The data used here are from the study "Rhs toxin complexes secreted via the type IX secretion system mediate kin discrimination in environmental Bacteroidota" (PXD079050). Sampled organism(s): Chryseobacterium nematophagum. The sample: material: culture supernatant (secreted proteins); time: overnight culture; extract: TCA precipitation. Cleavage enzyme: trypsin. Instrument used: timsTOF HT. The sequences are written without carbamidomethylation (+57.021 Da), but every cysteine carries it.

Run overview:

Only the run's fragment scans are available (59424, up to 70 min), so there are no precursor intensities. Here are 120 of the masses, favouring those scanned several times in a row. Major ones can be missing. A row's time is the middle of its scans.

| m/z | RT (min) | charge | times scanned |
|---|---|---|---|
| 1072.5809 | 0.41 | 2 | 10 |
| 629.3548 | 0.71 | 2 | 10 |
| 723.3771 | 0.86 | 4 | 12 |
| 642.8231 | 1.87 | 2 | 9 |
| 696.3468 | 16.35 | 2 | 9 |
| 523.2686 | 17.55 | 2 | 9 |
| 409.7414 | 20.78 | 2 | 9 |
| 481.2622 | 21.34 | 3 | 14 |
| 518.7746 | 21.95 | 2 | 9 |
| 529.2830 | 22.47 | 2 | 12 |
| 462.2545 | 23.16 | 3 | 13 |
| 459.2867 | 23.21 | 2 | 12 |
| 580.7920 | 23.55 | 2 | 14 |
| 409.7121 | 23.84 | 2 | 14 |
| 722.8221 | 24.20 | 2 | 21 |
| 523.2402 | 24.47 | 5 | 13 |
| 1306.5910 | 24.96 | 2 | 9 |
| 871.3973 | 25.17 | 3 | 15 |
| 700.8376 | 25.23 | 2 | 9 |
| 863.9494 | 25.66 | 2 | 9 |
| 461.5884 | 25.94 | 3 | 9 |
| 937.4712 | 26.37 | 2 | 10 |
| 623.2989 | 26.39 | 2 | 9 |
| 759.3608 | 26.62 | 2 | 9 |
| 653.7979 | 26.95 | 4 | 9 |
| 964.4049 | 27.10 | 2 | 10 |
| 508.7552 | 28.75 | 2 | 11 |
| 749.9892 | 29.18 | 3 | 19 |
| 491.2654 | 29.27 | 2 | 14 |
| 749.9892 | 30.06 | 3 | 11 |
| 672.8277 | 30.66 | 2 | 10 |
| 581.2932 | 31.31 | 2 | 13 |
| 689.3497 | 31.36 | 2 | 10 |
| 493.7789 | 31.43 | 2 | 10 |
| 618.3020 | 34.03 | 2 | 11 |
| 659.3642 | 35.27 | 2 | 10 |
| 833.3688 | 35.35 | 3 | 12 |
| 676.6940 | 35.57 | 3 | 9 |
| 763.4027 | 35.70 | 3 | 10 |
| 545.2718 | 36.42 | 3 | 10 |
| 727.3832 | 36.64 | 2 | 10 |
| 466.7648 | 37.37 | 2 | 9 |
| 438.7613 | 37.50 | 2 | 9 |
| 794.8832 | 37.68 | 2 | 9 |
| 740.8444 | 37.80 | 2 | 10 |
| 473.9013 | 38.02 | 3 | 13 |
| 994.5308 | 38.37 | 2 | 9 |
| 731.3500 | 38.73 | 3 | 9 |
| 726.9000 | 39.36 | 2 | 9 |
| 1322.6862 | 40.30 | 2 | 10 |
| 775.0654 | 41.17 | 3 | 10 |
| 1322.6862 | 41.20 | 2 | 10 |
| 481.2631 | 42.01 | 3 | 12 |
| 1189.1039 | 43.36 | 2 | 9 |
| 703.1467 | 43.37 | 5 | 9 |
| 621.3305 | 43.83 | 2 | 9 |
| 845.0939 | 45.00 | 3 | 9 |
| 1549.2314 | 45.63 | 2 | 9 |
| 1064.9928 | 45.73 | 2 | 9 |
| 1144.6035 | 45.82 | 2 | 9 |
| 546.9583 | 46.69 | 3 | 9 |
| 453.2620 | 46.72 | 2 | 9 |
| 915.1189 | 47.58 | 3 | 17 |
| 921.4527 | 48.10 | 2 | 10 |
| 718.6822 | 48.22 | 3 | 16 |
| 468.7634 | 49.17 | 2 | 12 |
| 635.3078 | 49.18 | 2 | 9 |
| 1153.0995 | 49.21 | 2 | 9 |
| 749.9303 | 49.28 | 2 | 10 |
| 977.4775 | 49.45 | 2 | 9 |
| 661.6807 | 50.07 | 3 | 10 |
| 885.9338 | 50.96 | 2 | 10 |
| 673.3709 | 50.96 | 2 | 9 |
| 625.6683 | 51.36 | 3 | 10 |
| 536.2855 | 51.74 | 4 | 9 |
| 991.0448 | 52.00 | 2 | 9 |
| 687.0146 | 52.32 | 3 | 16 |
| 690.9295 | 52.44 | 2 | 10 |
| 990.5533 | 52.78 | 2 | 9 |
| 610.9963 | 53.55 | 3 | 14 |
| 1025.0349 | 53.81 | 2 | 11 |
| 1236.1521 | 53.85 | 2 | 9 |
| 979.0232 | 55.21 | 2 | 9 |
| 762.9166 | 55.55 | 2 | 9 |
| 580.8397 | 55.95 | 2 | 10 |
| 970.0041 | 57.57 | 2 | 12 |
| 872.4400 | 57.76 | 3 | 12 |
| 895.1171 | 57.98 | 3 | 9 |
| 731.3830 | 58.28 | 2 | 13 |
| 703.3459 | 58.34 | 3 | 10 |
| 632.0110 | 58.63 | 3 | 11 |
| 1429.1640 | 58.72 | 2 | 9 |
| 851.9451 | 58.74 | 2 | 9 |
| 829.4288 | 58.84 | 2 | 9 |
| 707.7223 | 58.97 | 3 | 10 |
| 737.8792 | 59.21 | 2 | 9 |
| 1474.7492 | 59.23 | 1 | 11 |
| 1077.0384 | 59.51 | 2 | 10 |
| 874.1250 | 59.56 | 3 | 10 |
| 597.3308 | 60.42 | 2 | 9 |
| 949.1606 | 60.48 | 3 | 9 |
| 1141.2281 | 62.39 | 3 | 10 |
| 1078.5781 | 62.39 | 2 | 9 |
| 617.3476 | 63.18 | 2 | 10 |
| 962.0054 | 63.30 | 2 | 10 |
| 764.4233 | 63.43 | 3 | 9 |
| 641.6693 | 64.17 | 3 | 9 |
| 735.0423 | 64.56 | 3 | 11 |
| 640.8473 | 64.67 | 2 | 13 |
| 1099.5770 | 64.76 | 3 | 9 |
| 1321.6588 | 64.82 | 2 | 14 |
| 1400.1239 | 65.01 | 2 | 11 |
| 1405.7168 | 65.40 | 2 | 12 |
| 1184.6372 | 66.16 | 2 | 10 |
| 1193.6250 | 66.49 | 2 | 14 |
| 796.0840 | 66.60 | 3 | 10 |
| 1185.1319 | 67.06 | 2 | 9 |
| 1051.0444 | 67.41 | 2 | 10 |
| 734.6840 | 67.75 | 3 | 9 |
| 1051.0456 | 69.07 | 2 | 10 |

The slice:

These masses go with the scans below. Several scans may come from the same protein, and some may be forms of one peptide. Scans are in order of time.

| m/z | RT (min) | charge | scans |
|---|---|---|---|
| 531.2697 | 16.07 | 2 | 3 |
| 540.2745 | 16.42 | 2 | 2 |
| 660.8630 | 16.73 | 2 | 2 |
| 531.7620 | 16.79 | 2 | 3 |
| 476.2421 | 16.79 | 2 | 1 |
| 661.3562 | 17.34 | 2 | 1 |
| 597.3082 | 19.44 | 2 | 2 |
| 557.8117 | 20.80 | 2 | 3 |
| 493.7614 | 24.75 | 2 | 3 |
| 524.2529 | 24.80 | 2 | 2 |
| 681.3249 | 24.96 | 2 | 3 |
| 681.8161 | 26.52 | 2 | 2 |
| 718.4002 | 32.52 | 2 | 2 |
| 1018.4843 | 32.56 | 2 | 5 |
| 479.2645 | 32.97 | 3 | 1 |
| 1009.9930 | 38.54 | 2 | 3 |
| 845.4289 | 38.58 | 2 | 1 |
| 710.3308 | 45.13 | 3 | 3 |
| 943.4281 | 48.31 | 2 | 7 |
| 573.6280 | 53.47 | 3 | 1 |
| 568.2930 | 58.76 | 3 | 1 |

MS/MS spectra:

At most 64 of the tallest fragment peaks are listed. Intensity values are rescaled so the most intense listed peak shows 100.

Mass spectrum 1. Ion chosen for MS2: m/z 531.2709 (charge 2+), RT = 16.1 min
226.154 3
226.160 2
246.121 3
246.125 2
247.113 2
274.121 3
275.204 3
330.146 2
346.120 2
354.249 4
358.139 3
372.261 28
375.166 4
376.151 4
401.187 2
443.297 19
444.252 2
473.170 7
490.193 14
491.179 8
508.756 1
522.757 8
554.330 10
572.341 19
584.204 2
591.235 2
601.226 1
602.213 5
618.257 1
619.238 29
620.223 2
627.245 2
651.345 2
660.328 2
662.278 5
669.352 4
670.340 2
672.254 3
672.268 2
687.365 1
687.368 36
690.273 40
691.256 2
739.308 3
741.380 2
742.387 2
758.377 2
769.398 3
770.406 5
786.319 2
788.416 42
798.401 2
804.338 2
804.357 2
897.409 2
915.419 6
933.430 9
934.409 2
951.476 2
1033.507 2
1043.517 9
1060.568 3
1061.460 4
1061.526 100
Proposed peptide: not identified

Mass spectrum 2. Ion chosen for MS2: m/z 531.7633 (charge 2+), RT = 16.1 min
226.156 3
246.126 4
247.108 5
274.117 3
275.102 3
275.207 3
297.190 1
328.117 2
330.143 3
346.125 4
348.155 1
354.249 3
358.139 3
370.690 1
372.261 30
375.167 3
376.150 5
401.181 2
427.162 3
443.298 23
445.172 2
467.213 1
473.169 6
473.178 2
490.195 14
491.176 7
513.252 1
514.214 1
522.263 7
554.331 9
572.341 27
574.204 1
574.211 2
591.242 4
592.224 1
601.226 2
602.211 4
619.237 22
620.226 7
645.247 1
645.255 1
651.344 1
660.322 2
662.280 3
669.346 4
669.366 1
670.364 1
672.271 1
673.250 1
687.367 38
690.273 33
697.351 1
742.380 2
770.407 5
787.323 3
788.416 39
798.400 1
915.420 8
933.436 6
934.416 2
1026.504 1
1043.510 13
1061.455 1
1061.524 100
Proposed peptide: [-17.0265]-QYTDEAPKK
Certainty: confident, 99%
Fragment annotation: 275.207 (y2), 372.261 (y3), 443.298 (y4), 572.341 (y5), 687.367 (y6), 788.416 (y7), 275.102 (b2), 376.150 (b3), 491.176 (b4), 620.226 (b5), 354.249 (y3-18), 554.331 (y5-18), 770.407 (y7-18), 358.139 (b3-18), 473.169 (b4-18), 602.211 (b5-18), 673.250 (b6-18), 247.108 (a2), 348.155 (a3), 592.224 (a5), 226.156 (internal PK), 297.190 (internal APK), 328.117 (internal TDE-18), 346.125 (internal TDE)

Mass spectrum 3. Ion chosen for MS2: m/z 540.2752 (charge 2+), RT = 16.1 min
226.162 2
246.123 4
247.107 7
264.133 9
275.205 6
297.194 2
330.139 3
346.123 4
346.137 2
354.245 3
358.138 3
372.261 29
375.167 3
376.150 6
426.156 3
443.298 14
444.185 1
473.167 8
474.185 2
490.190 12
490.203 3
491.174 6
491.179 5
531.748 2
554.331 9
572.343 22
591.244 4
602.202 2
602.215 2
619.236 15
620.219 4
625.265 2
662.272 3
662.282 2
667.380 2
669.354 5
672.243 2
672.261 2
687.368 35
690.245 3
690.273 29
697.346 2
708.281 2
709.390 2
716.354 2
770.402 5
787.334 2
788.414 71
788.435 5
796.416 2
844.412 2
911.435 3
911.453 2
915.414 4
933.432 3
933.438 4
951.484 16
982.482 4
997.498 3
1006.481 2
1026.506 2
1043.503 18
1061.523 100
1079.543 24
Compared with scan 2, this peptide measures about 17.02 Da heavier. The peaks in common include that scan's y2, y3, y4, y5, y6 and y7.
Proposed peptide: QYTDEAPKK
Certainty: confident, 99%
Fragment annotation: 275.205 (y2), 372.261 (y3), 443.298 (y4), 572.343 (y5), 687.368 (y6), 788.414 (y7), 951.484 (y8), 708.281 (b6), 933.432 (b8), 554.331 (y5-18), 669.354 (y6-18), 770.402 (y7-18), 375.167 (b3-18), 376.150 (b3-17), 490.190 (b4-18), 491.179 (b4-17), 619.236 (b5-18), 620.219 (b5-17), 690.273 (b6-18), 787.334 (b7-18), 915.414 (b8-18), 264.133 (a2), 1079.543 (precursor), 297.194 (internal APK), 346.123 (internal TDE)

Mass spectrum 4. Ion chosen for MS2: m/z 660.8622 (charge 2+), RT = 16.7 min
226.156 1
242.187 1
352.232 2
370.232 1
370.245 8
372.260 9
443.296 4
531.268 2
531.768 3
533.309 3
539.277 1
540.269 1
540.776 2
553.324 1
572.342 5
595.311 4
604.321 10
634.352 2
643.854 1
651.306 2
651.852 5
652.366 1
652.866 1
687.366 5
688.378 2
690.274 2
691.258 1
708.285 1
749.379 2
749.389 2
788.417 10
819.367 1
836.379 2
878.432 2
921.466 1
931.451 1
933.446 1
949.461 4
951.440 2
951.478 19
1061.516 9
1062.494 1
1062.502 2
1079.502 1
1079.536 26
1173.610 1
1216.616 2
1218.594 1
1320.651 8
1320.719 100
Compared with scan 3, this peptide measures about 241.17 Da heavier. The peaks in common include that scan's y3, y4, y5, y6, y7 and y8. Moved by the same mass: that scan's b6 to 949.461 (b8 here).
Proposed peptide: LKQYTDEAPKK
Certainty: confident, 99%
Fragment annotation: 372.260 (y3), 443.296 (y4), 572.342 (y5), 687.366 (y6), 788.417 (y7), 951.478 (y8), 1079.536 (y9), 540.269 (y9^2), 604.321 (y10^2), 242.187 (b2), 370.245 (b3), 533.309 (b4), 634.352 (b5), 749.379 (b6), 878.432 (b7), 949.461 (b8), 1061.516 (y9-18), 1062.502 (y9-17), 531.268 (y9-18^2), 531.768 (y9-17^2), 595.311 (y10-18^2), 352.232 (b3-18), 931.451 (b8-18), 921.466 (a8), 651.852 (precursor-18^2), 1320.719 (precursor), 226.156 (internal PK)

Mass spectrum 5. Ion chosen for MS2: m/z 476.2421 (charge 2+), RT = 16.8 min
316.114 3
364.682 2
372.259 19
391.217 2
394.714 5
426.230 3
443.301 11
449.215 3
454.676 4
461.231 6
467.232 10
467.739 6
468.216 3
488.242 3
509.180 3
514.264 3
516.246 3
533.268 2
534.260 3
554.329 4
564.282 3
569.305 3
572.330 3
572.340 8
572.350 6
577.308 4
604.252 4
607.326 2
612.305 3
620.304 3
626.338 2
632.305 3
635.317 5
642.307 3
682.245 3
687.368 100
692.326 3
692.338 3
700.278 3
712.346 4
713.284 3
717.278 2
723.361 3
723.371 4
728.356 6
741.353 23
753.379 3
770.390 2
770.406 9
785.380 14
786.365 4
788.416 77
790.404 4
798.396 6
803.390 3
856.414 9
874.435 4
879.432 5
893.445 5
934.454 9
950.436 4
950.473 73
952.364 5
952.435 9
Relative to scan 3, this peptide measures about 128.07 Da lighter. Recurring here: scan 3's y3, y4, y5, y6 and y7.
Proposed peptide: YTDEAPKK
Certainty: confident, 99%
Fragment annotation: 372.259 (y3), 443.301 (y4), 572.340 (y5), 687.368 (y6), 788.416 (y7), 394.714 (y7^2), 509.180 (b4), 554.329 (y5-18), 770.406 (y7-18), 467.232 (precursor-18^2), 316.114 (internal DEA)

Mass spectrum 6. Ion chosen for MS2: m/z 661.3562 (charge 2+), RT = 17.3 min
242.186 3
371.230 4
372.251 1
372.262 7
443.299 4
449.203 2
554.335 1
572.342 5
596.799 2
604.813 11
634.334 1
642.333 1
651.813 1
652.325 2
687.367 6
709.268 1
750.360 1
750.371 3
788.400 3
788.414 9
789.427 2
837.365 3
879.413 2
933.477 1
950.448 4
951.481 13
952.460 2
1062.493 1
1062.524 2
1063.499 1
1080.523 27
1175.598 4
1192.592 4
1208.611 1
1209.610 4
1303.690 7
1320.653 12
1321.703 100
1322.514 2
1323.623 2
Compared with scan 4, this peptide measures about 0.99 Da heavier. The peaks in common include scan 4's b2, y3, y4, y5, y6, y7 and y8. Moved by the same mass: that scan's b3 to 371.230, b6 to 750.371, b7 to 879.413, b8 to 950.448, y9 to 1080.523.
Proposed peptide: LKQ[+0.9840]YTDEAPKK
Certainty: confident, 99%
Fragment annotation: 372.262 (y3), 443.299 (y4), 572.342 (y5), 687.367 (y6), 788.414 (y7), 951.481 (y8), 1080.523 (y9), 1208.611 (y10), 604.813 (y10^2), 242.186 (b2), 371.230 (b3), 750.371 (b6), 879.413 (b7), 950.448 (b8), 1175.598 (b10), 554.335 (y5-18), 933.477 (y8-18), 1063.499 (y9-17), 1321.703 (precursor)

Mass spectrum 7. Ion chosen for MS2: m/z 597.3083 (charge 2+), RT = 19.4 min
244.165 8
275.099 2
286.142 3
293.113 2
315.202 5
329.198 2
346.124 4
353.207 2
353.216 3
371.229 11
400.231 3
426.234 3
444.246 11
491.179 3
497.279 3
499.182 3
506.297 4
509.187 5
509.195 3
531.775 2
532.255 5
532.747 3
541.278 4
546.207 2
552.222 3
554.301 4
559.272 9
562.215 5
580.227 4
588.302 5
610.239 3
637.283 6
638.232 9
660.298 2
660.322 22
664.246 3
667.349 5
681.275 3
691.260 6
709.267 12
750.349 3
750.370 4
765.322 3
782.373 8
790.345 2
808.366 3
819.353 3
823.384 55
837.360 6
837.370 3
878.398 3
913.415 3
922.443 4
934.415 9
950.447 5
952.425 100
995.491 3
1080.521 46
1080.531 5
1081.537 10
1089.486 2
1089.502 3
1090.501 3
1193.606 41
Relative to scan 6, this peptide measures about 128.10 Da lighter. Recurring here: that scan's b3, b6 and b8. Moved by the same mass: scan 6's y3 to 244.165 (y2 here), y4 to 315.202 (y3 here), y5 to 444.246 (y4 here), y6 to 559.272 (y5 here), y7 to 660.322 (y6 here).
Proposed peptide: LKQ[+0.9840]YTDEAPK
Certainty: confident, 99%
Fragment annotation: 244.165 (y2), 315.202 (y3), 444.246 (y4), 559.272 (y5), 660.322 (y6), 823.384 (y7), 952.425 (y8), 1080.521 (y9), 371.229 (b3), 750.370 (b6), 950.447 (b8), 426.234 (y4-18), 934.415 (y8-18), 532.255 (y9-17^2), 353.216 (b3-18), 588.302 (precursor-18^2), 1193.606 (precursor), 293.113 (internal Q[+0.9840]Y), 346.124 (internal TDE), 509.187 (internal Q[+0.9840]YTD)

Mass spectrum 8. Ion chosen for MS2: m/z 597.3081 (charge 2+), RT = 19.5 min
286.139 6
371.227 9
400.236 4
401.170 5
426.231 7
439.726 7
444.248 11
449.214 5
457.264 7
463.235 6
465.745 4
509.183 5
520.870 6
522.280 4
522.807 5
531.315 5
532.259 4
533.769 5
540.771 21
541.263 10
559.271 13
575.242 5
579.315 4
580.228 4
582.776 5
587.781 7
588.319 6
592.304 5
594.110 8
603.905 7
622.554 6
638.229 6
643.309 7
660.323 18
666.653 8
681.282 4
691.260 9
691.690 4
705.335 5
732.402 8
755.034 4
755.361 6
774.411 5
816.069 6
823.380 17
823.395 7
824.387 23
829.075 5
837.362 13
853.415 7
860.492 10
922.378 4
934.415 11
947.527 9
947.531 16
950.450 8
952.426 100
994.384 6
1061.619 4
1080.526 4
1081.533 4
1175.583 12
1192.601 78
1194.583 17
Same precursor as scan 7 and at about the same time. The peaks in common include scan 7's b3, b8, y4, y5, y6, y7, y8 and y9.
Proposed peptide: LKQ[+0.9840]YTDEAPK
Certainty: confident, 99%
Fragment annotation: 444.248 (y4), 559.271 (y5), 660.323 (y6), 823.380 (y7), 952.426 (y8), 1080.526 (y9), 540.771 (y9^2), 371.227 (b3), 950.450 (b8), 426.231 (y4-18), 541.263 (y5-18), 934.415 (y8-18), 532.259 (y9-17^2), 1081.533 (y9+i)

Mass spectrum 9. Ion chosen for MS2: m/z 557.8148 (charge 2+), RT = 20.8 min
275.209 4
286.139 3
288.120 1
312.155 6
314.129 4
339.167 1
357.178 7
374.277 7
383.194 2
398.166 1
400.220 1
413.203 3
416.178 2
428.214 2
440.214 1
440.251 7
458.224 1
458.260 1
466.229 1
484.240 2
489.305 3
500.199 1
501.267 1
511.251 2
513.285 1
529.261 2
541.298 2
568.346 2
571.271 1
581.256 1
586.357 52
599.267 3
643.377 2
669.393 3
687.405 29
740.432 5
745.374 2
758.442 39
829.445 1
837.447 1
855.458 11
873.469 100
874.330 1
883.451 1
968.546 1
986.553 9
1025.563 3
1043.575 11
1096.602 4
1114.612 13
Proposed peptide: AGIDATPDVKK
Certainty: confident, 99%
Fragment annotation: 275.209 (y2), 374.277 (y3), 489.305 (y4), 586.357 (y5), 687.405 (y6), 758.442 (y7), 873.469 (y8), 986.553 (y9), 1043.575 (y10), 357.178 (b4), 428.214 (b5), 529.261 (b6), 568.346 (y5-18), 669.393 (y6-18), 740.432 (y7-18), 855.458 (y8-18), 968.546 (y9-18), 1025.563 (y10-18), 513.285 (y10-18^2), 339.167 (b4-18), 511.251 (b6-18), 400.220 (a5), 501.267 (a6), 1114.612 (precursor), 286.139 (internal GID), 288.120 (internal DAT), 312.155 (internal PDV), 413.203 (internal TPDV), 440.251 (internal PDVK)

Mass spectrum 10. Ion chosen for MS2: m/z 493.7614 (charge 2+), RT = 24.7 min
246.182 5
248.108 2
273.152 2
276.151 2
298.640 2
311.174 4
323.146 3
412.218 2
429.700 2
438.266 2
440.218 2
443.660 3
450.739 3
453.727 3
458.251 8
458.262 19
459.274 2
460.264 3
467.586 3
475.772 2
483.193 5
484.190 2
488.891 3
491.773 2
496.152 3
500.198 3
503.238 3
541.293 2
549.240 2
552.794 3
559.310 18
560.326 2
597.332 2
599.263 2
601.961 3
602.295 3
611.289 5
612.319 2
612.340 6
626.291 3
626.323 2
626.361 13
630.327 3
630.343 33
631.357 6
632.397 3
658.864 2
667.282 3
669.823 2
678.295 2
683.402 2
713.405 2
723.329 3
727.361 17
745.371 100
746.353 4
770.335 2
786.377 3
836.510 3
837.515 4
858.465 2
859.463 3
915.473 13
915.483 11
Against scan 9, the neutral mass is about 128.11 Da lighter. Moved by the same mass: scan 9's y5 to 458.262 (y4 here), y6 to 559.310 (y5 here), y7 to 630.343 (y6 here), y8 to 745.371 (y7 here), y9 to 858.465 (y8 here).
Proposed peptide: AGIDATPDVK
Certainty: confident, 99%
Fragment annotation: 246.182 (y2), 458.262 (y4), 559.310 (y5), 630.343 (y6), 745.371 (y7), 858.465 (y8), 915.473 (y9), 458.251 (y9^2), 626.323 (b7), 541.293 (y5-18), 612.340 (y6-18), 727.361 (y7-18), 723.329 (b8-18)

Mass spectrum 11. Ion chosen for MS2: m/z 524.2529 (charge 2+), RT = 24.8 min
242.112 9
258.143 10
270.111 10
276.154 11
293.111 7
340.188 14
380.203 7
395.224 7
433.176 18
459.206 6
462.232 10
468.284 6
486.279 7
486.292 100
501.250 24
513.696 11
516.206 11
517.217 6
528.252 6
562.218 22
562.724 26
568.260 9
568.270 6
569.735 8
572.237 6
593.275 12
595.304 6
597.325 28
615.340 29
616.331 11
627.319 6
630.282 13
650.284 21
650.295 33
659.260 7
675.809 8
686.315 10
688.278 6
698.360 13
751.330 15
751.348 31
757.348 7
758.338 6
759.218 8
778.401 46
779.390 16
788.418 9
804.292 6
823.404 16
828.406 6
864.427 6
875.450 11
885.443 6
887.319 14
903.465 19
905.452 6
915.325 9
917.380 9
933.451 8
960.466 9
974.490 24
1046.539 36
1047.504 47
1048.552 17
Proposed peptide: DT[-18.0106]AYEPIEK
Certainty: tentative, 55%
Not ruled out: D[-18.0106]TAYEPIEK (doubtful, 35%)
Fragment annotation, taking the likeliest candidate: 276.154 (y2), 486.292 (y4), 615.340 (y5), 778.401 (y6), 270.111 (b3), 433.176 (b4), 562.218 (b5), 659.260 (b6), 258.143 (y2-18), 468.284 (y4-18), 597.325 (y5-18), 242.112 (a3), 1047.504 (precursor), 340.188 (internal EPI)

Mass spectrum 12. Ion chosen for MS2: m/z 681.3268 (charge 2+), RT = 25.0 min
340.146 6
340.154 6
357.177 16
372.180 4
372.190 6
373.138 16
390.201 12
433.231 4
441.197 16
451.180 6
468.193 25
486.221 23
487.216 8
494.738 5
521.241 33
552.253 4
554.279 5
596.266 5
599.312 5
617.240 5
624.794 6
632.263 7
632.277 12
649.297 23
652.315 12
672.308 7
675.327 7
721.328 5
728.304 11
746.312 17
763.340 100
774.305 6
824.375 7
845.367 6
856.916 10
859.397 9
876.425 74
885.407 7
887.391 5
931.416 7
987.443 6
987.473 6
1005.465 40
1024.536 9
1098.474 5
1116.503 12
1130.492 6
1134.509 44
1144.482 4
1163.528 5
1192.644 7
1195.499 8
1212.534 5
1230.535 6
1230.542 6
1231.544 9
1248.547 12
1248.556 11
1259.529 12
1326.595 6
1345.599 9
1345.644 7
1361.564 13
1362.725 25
Proposed peptide: LNEEINQMQDK
Certainty: confident, 99%
Fragment annotation: 390.201 (y3), 521.241 (y4), 649.297 (y5), 763.340 (y6), 876.425 (y7), 1005.465 (y8), 1134.509 (y9), 1248.556 (y10), 357.177 (b3), 486.221 (b4), 599.312 (b5), 372.190 (y3-18), 632.277 (y5-17), 746.312 (y6-17), 859.397 (y7-17), 987.443 (y8-18), 1116.503 (y9-18), 1230.542 (y10-18), 1231.544 (y10-17), 340.154 (b3-17), 824.375 (b7-17), 672.308 (precursor-18^2), 372.180 (internal EEI), 373.138 (internal NEE)

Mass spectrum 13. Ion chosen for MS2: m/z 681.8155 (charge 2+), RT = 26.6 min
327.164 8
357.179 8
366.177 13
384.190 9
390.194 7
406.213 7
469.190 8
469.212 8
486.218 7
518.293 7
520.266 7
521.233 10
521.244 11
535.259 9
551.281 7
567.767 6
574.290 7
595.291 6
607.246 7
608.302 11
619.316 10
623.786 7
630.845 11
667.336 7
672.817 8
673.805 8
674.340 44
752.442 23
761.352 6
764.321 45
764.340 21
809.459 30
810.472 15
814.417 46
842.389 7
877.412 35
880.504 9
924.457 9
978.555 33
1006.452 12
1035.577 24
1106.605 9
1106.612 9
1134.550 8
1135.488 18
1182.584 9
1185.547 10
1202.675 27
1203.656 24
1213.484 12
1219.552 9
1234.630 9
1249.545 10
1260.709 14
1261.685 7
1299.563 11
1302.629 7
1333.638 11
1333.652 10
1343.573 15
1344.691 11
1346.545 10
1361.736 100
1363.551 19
Relative to scan 12, this peptide measures about 0.98 Da heavier. The peaks in common include scan 12's b3, b4, y3 and y4. Moved by the same mass: that scan's y6 to 764.321, y7 to 877.412, y8 to 1006.452, y9 to 1135.488, y10 to 1249.545.
Proposed peptide: LNEEINQ[+0.9840]MQDK
Certainty: leaning, 65%
Not ruled out: LNEEIN[+0.9840]QMQDK (doubtful, 30%)
Fragment annotation, taking the likeliest candidate: 390.194 (y3), 521.244 (y4), 764.321 (y6), 877.412 (y7), 1006.452 (y8), 1135.488 (y9), 1249.545 (y10), 357.179 (b3), 486.218 (b4), 842.389 (b7), 469.190 (b4-17), 672.817 (precursor-18^2)

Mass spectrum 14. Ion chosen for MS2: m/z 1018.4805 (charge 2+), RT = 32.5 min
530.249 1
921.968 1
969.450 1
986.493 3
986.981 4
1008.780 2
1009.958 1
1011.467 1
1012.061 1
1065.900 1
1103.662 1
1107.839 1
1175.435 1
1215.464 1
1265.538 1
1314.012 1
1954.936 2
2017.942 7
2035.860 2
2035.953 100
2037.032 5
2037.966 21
Proposed peptide: EAELSKLNEEINQ[+0.9840]M[+15.9949]QDK
Certainty: doubtful, 15%
Not ruled out: EAELSKLNEEINQM[+15.9949]Q[+0.9840]DK (doubtful, 15%); EAELSKLNEEIN[+0.9840]QM[+15.9949]QDK (doubtful, 10%); EAELSKLN[+0.9840]EEINQM[+15.9949]QDK (doubtful, 10%)
Fragment annotation, taking the likeliest candidate: 1265.538 (y10), 530.249 (b5), 1009.958 (precursor-17^2), 2035.953 (precursor)

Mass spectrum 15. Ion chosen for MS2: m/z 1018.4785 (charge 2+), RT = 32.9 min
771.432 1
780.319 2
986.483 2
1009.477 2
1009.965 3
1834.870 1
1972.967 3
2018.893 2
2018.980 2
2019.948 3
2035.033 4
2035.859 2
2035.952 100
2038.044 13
Proposed peptide: EAELSKLNEEINQM[+15.9949]Q[+0.9840]DK
Certainty: doubtful, 20%
Not ruled out: EAELSKLNEEINQ[+0.9840]M[+15.9949]QDK (doubtful, 20%); EAELSKLNEEIN[+0.9840]QM[+15.9949]QDK (doubtful, 15%)
Fragment annotation, taking the likeliest candidate: 780.319 (y6), 771.432 (b7), 986.483 (precursor-64^2), 1009.477 (precursor-18^2), 1009.965 (precursor-17^2), 2035.952 (precursor)

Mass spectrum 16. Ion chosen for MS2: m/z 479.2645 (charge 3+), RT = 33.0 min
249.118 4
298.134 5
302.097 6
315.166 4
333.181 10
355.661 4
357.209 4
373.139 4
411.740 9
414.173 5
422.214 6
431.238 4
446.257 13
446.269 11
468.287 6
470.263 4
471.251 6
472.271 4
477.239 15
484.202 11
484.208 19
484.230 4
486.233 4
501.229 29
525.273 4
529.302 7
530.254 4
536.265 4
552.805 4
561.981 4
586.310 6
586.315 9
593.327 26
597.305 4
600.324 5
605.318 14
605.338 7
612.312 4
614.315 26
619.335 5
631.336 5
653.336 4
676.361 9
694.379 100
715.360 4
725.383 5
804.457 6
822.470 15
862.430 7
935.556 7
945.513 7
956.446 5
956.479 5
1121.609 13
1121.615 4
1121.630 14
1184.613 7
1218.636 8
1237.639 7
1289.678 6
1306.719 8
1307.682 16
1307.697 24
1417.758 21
Proposed peptide: KADADLKTFLDAK
Certainty: confident, 99%
Fragment annotation: 333.181 (y3), 446.257 (y4), 593.327 (y5), 694.379 (y6), 822.470 (y7), 411.740 (y7^2), 935.556 (y8), 468.287 (y8^2), 1121.615 (y10), 1307.682 (y12), 315.166 (b3), 501.229 (b5), 614.315 (b6), 1218.636 (b11), 1289.678 (b12), 676.361 (y6-18), 804.457 (y7-18), 552.805 (y10-17^2), 298.134 (b3-17), 484.202 (b5-17), 725.383 (b7-17), 586.315 (a6), 302.097 (internal DAD)

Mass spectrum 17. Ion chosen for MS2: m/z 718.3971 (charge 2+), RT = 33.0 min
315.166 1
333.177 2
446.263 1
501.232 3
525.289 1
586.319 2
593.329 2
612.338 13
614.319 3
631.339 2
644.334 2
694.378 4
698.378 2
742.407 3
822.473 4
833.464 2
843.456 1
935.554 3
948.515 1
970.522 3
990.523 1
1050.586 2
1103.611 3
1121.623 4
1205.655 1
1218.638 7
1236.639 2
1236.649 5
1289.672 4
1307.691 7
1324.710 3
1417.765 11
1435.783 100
Same neutral mass as scan 16, at another charge and at about the same time. Shared peaks include scan 16's y3, y4, y5, y6, y7, y8, y10 and y12.
Proposed peptide: KADADLKTFLDAK
Certainty: confident, 99%
Fragment annotation: 333.177 (y3), 446.263 (y4), 593.329 (y5), 694.378 (y6), 822.473 (y7), 935.554 (y8), 1050.586 (y9), 1121.623 (y10), 1236.649 (y11), 1307.691 (y12), 315.166 (b3), 501.232 (b5), 614.319 (b6), 742.407 (b7), 843.456 (b8), 990.523 (b9), 1103.611 (b10), 1218.638 (b11), 1289.672 (b12), 586.319 (a6), 1435.783 (precursor)

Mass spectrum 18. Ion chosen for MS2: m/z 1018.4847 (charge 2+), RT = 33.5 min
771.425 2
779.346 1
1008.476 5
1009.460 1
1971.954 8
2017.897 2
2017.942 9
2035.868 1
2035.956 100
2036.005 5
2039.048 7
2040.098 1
Proposed peptide: EAELSKLNEEINQM[+15.9949]QDK at M+1
Certainty: doubtful, 20%
Not ruled out: EAELSKLN[+0.9840]EEINQM[+15.9949]QDK (doubtful, 20%); EAELSKLNEEINQ[+0.9840]M[+15.9949]QDK (doubtful, 5%); EAELSKLNEEINQM[+15.9949]Q[+0.9840]DK (doubtful, 5%)
Fragment annotation, taking the likeliest candidate: 779.346 (y6), 771.425 (b7), 1009.460 (precursor-17^2)

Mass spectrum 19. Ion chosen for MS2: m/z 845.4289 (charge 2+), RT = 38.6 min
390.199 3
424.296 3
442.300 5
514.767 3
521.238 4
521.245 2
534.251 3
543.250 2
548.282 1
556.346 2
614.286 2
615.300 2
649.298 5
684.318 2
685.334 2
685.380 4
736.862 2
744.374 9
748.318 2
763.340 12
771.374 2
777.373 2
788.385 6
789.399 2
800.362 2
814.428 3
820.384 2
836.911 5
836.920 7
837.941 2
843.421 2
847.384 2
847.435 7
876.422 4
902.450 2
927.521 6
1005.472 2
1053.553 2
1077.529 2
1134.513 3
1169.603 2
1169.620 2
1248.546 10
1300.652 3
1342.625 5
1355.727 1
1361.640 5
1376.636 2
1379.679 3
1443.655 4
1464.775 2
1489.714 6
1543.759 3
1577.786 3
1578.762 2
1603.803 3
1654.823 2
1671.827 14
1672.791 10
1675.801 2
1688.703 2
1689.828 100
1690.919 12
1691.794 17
Relative to scan 12, the neutral mass is about 328.20 Da heavier. The peaks in common include that scan's y3, y4, y5, y6, y7, y8, y9 and y10. Moved by the same mass: that scan's b3 to 685.380 (b6 here), b4 to 814.428 (b7 here), b5 to 927.521 (b8 here).
Proposed peptide: LSKLNEEINQMQDK
Certainty: confident, 99%
Fragment annotation: 390.199 (y3), 521.238 (y4), 649.298 (y5), 763.340 (y6), 876.422 (y7), 1005.472 (y8), 1134.513 (y9), 1248.546 (y10), 1361.640 (y11), 1489.714 (y12), 442.300 (b4), 556.346 (b5), 685.380 (b6), 814.428 (b7), 927.521 (b8), 1169.620 (b10), 1300.652 (b11), 1543.759 (b13), 736.862 (y12-17^2), 424.296 (b4-18), 836.911 (precursor-17^2)

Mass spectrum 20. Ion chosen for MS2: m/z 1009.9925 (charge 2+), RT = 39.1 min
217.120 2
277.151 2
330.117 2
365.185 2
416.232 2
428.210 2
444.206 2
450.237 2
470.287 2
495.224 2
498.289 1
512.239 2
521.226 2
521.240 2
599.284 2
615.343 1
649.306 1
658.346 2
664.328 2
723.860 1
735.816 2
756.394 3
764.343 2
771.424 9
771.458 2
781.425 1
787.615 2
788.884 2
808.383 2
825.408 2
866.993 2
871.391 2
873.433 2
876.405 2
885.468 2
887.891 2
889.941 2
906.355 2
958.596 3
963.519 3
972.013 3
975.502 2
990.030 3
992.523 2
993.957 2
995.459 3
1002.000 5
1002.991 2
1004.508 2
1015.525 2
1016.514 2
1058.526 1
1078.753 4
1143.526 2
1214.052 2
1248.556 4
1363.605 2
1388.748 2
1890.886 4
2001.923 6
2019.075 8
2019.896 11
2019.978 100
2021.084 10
Relative to scan 19, the neutral mass is about 329.13 Da heavier. Recurring here: scan 19's y4, y5 and y10. Shifted by that mass: scan 19's b4 to 771.424 (b7 here), b5 to 885.468 (b8 here).
Proposed peptide: EAELSKLNEEINQMQDK
Certainty: fairly confident, 90%
Fragment annotation: 521.240 (y4), 649.306 (y5), 1248.556 (y10), 788.884 (y13^2), 658.346 (b6), 771.424 (b7), 885.468 (b8), 512.239 (b5-18)

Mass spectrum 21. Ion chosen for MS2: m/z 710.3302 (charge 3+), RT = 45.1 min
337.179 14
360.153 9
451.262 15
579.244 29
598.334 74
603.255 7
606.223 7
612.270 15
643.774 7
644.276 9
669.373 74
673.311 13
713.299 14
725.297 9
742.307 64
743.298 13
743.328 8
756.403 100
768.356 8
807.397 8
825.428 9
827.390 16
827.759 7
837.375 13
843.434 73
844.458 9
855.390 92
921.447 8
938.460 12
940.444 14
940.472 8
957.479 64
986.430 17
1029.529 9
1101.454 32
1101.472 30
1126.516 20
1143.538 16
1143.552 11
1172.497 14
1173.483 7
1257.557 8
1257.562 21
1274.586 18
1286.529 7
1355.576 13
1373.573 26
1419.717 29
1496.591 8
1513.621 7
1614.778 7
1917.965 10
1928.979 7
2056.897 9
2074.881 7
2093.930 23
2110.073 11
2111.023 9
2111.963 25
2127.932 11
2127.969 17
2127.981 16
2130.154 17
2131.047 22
Proposed peptide: DKGYDYIMDANSSAFIYR
Certainty: confident, 99%
Fragment annotation: 451.262 (y3), 598.334 (y4), 669.373 (y5), 756.403 (y6), 843.434 (y7), 957.479 (y8), 1143.538 (y10), 1274.586 (y11), 579.244 (b5), 742.307 (b6), 855.390 (b7), 986.430 (b8), 1101.454 (b9), 1172.497 (b10), 1286.529 (b11), 643.774 (b11^2), 1373.573 (b12), 825.428 (y7-18), 940.444 (y8-17), 1126.516 (y10-17), 1257.557 (y11-17), 837.375 (b7-18), 1355.576 (b12-18), 1513.621 (b14-18), 827.390 (a7), 360.153 (internal ANSS), 644.276 (b11^2+i)

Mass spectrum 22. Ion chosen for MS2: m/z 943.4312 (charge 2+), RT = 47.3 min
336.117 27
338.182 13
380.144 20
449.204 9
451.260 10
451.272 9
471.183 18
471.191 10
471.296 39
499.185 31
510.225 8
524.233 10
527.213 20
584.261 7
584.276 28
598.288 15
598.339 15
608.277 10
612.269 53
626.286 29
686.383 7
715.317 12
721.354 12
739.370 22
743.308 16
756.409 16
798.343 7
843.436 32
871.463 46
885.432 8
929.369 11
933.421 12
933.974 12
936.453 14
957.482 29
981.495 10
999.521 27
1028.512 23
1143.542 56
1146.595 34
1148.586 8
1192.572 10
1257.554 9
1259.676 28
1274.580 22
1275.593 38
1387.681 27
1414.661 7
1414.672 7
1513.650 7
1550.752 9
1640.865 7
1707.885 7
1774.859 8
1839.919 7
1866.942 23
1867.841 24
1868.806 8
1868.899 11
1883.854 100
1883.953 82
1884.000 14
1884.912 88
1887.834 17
Against scan 21, the neutral mass is about 243.12 Da lighter. Recurring here: that scan's y3, y4, y6, y7, y8, y10 and y11. Moved by the same mass: scan 21's b5 to 336.117 (b3 here), b6 to 499.185 (b4 here), b7 to 612.269 (b5 here), b8 to 743.308 (b6 here), b10 to 929.369 (b8 here).
Proposed peptide: GYDYIMDANSSAFIYR
Certainty: confident, 99%
Fragment annotation: 338.182 (y2), 451.272 (y3), 598.339 (y4), 756.409 (y6), 843.436 (y7), 957.482 (y8), 1028.512 (y9), 1143.542 (y10), 1274.580 (y11), 1387.681 (y12), 1550.752 (y13), 336.117 (b3), 499.185 (b4), 612.269 (b5), 743.308 (b6), 929.369 (b8), 739.370 (y6-17), 1257.554 (y11-17), 471.191 (a4), 584.276 (a5), 715.317 (a6)
Likely interfering peptide: TYDFVLFQGQNTPVQK (2+, m/z 942.98): 380.144 (b3), 471.296 (y4), 527.213 (b4), 626.286 (b5), 686.383 (y6), 871.463 (y8), 999.521 (y9), 1146.595 (y10), 1259.676 (y11), 1414.672 (b12)

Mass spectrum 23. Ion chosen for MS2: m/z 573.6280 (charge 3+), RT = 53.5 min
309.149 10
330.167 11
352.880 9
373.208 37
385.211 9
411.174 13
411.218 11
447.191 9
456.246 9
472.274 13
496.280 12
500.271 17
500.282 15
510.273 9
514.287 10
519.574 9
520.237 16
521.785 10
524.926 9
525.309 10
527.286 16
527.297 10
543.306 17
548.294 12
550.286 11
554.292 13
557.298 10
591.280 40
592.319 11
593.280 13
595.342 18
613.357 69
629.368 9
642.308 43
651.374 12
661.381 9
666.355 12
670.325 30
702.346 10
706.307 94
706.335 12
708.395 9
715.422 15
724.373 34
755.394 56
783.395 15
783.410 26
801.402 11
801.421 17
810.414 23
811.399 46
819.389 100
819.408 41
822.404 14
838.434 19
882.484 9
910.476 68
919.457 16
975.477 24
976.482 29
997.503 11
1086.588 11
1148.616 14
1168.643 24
Proposed peptide: IATLDVMGVLDAM[+15.9949]PEK
Certainty: confident, 99%
Fragment annotation: 373.208 (y3), 520.237 (y4), 591.280 (y5), 706.307 (y6), 819.389 (y7), 975.477 (y9), 514.287 (b5), 613.357 (b6), 801.421 (b8), 456.246 (y4-64), 527.286 (y5-64), 642.308 (y6-64), 755.394 (y7-64), 496.280 (b5-18), 595.342 (b6-18), 783.410 (b8-18), 882.484 (b9-18), 330.167 (internal TLD), 447.191 (internal LDAM[+15.9949]), 976.482 (y9+i)

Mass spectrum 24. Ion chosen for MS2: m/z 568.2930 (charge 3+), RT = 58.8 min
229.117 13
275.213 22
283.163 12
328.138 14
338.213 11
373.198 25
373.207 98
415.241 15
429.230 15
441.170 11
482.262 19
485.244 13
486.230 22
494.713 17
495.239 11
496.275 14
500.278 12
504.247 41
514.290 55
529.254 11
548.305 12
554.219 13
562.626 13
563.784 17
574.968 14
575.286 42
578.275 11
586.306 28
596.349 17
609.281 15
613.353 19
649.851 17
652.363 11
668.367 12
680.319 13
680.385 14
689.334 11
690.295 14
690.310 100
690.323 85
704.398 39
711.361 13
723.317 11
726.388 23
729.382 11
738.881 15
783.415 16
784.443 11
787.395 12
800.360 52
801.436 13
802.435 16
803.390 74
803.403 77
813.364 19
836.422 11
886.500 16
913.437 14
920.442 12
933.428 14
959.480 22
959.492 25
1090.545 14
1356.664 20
Against scan 23, the neutral mass is about 16.01 Da lighter. Recurring here: scan 23's b5, b6 and y3. Shifted by that mass: that scan's y5 to 575.286, y6 to 690.310, y7 to 803.403, y9 to 959.492.
Proposed peptide: IATLDVMGVLDAMPEK
Certainty: fairly confident, 90%
Fragment annotation: 373.207 (y3), 504.247 (y4), 575.286 (y5), 690.310 (y6), 803.403 (y7), 959.492 (y9), 1090.545 (y10), 514.290 (b5), 613.353 (b6), 486.230 (y4-18), 586.306 (y11-18^2), 496.275 (b5-18), 726.388 (b7-18), 783.415 (b8-18), 562.626 (precursor-17^3)

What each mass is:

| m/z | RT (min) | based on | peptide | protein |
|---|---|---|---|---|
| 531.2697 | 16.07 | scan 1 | no label | - |
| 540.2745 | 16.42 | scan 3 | QYTDEAPKK | OmpH family outer membrane protein (A0A3M7LE65) |
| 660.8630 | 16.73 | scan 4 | LKQYTDEAPKK | OmpH family outer membrane protein (A0A3M7LE65) |
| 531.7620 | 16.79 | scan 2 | [-17.0265]-QYTDEAPKK | OmpH family outer membrane protein (A0A3M7LE65) |
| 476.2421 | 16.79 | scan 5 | YTDEAPKK | OmpH family outer membrane protein (A0A3M7LE65) |
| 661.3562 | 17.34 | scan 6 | LKQ[+0.9840]YTDEAPKK | OmpH family outer membrane protein (A0A3M7LE65) |
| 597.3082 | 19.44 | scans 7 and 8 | LKQ[+0.9840]YTDEAPK | OmpH family outer membrane protein (A0A3M7LE65) |
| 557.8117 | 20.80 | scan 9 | AGIDATPDVKK | OmpH family outer membrane protein (A0A3M7LE65) |
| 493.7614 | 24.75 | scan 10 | AGIDATPDVK | OmpH family outer membrane protein (A0A3M7LE65) |
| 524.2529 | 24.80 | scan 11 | DT[-18.0106]AYEPIEK (site uncertain) | OmpH family outer membrane protein (A0A3M7LE65) |
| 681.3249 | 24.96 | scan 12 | LNEEINQMQDK | OmpH family outer membrane protein (A0A3M7LE65) |
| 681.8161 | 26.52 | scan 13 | LNEEINQ[+0.9840]MQDK (site uncertain) | OmpH family outer membrane protein (A0A3M7LE65) |
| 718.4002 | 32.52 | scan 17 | KADADLKTFLDAK | OmpH family outer membrane protein (A0A3M7LE65) |
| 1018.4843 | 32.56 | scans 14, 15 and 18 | EAELSKLNEEINQM[+15.9949]QDK at M+1 (only a guess) | OmpH family outer membrane protein (A0A3M7LE65), if the peptide is right |
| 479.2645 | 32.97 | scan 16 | KADADLKTFLDAK | OmpH family outer membrane protein (A0A3M7LE65) |
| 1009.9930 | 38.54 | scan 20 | EAELSKLNEEINQMQDK | OmpH family outer membrane protein (A0A3M7LE65) |
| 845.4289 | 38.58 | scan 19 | LSKLNEEINQMQDK | OmpH family outer membrane protein (A0A3M7LE65) |
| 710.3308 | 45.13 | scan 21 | DKGYDYIMDANSSAFIYR | OmpH family outer membrane protein (A0A3M7LE65) |
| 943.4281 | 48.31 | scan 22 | GYDYIMDANSSAFIYR | OmpH family outer membrane protein (A0A3M7LE65) |
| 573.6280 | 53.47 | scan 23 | IATLDVMGVLDAM[+15.9949]PEK | OmpH family outer membrane protein (A0A3M7LE65) |
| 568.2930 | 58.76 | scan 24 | IATLDVMGVLDAMPEK | OmpH family outer membrane protein (A0A3M7LE65) |

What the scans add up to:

- Scans 2, 3, 4, 5, 6, 7, 8, 9, 10, 11, 12, 13, 16, 17, 19, 20, 21, 22, 23 and 24: 14 peptides of OmpH family outer membrane protein (D1631_04805, A0A3M7LE65). These scans cover residues 25-40, 42-54, 69-79, 88-104, 114-122 and 134-162 of its 166 residues. Scans 14, 15 and 18 may belong here too.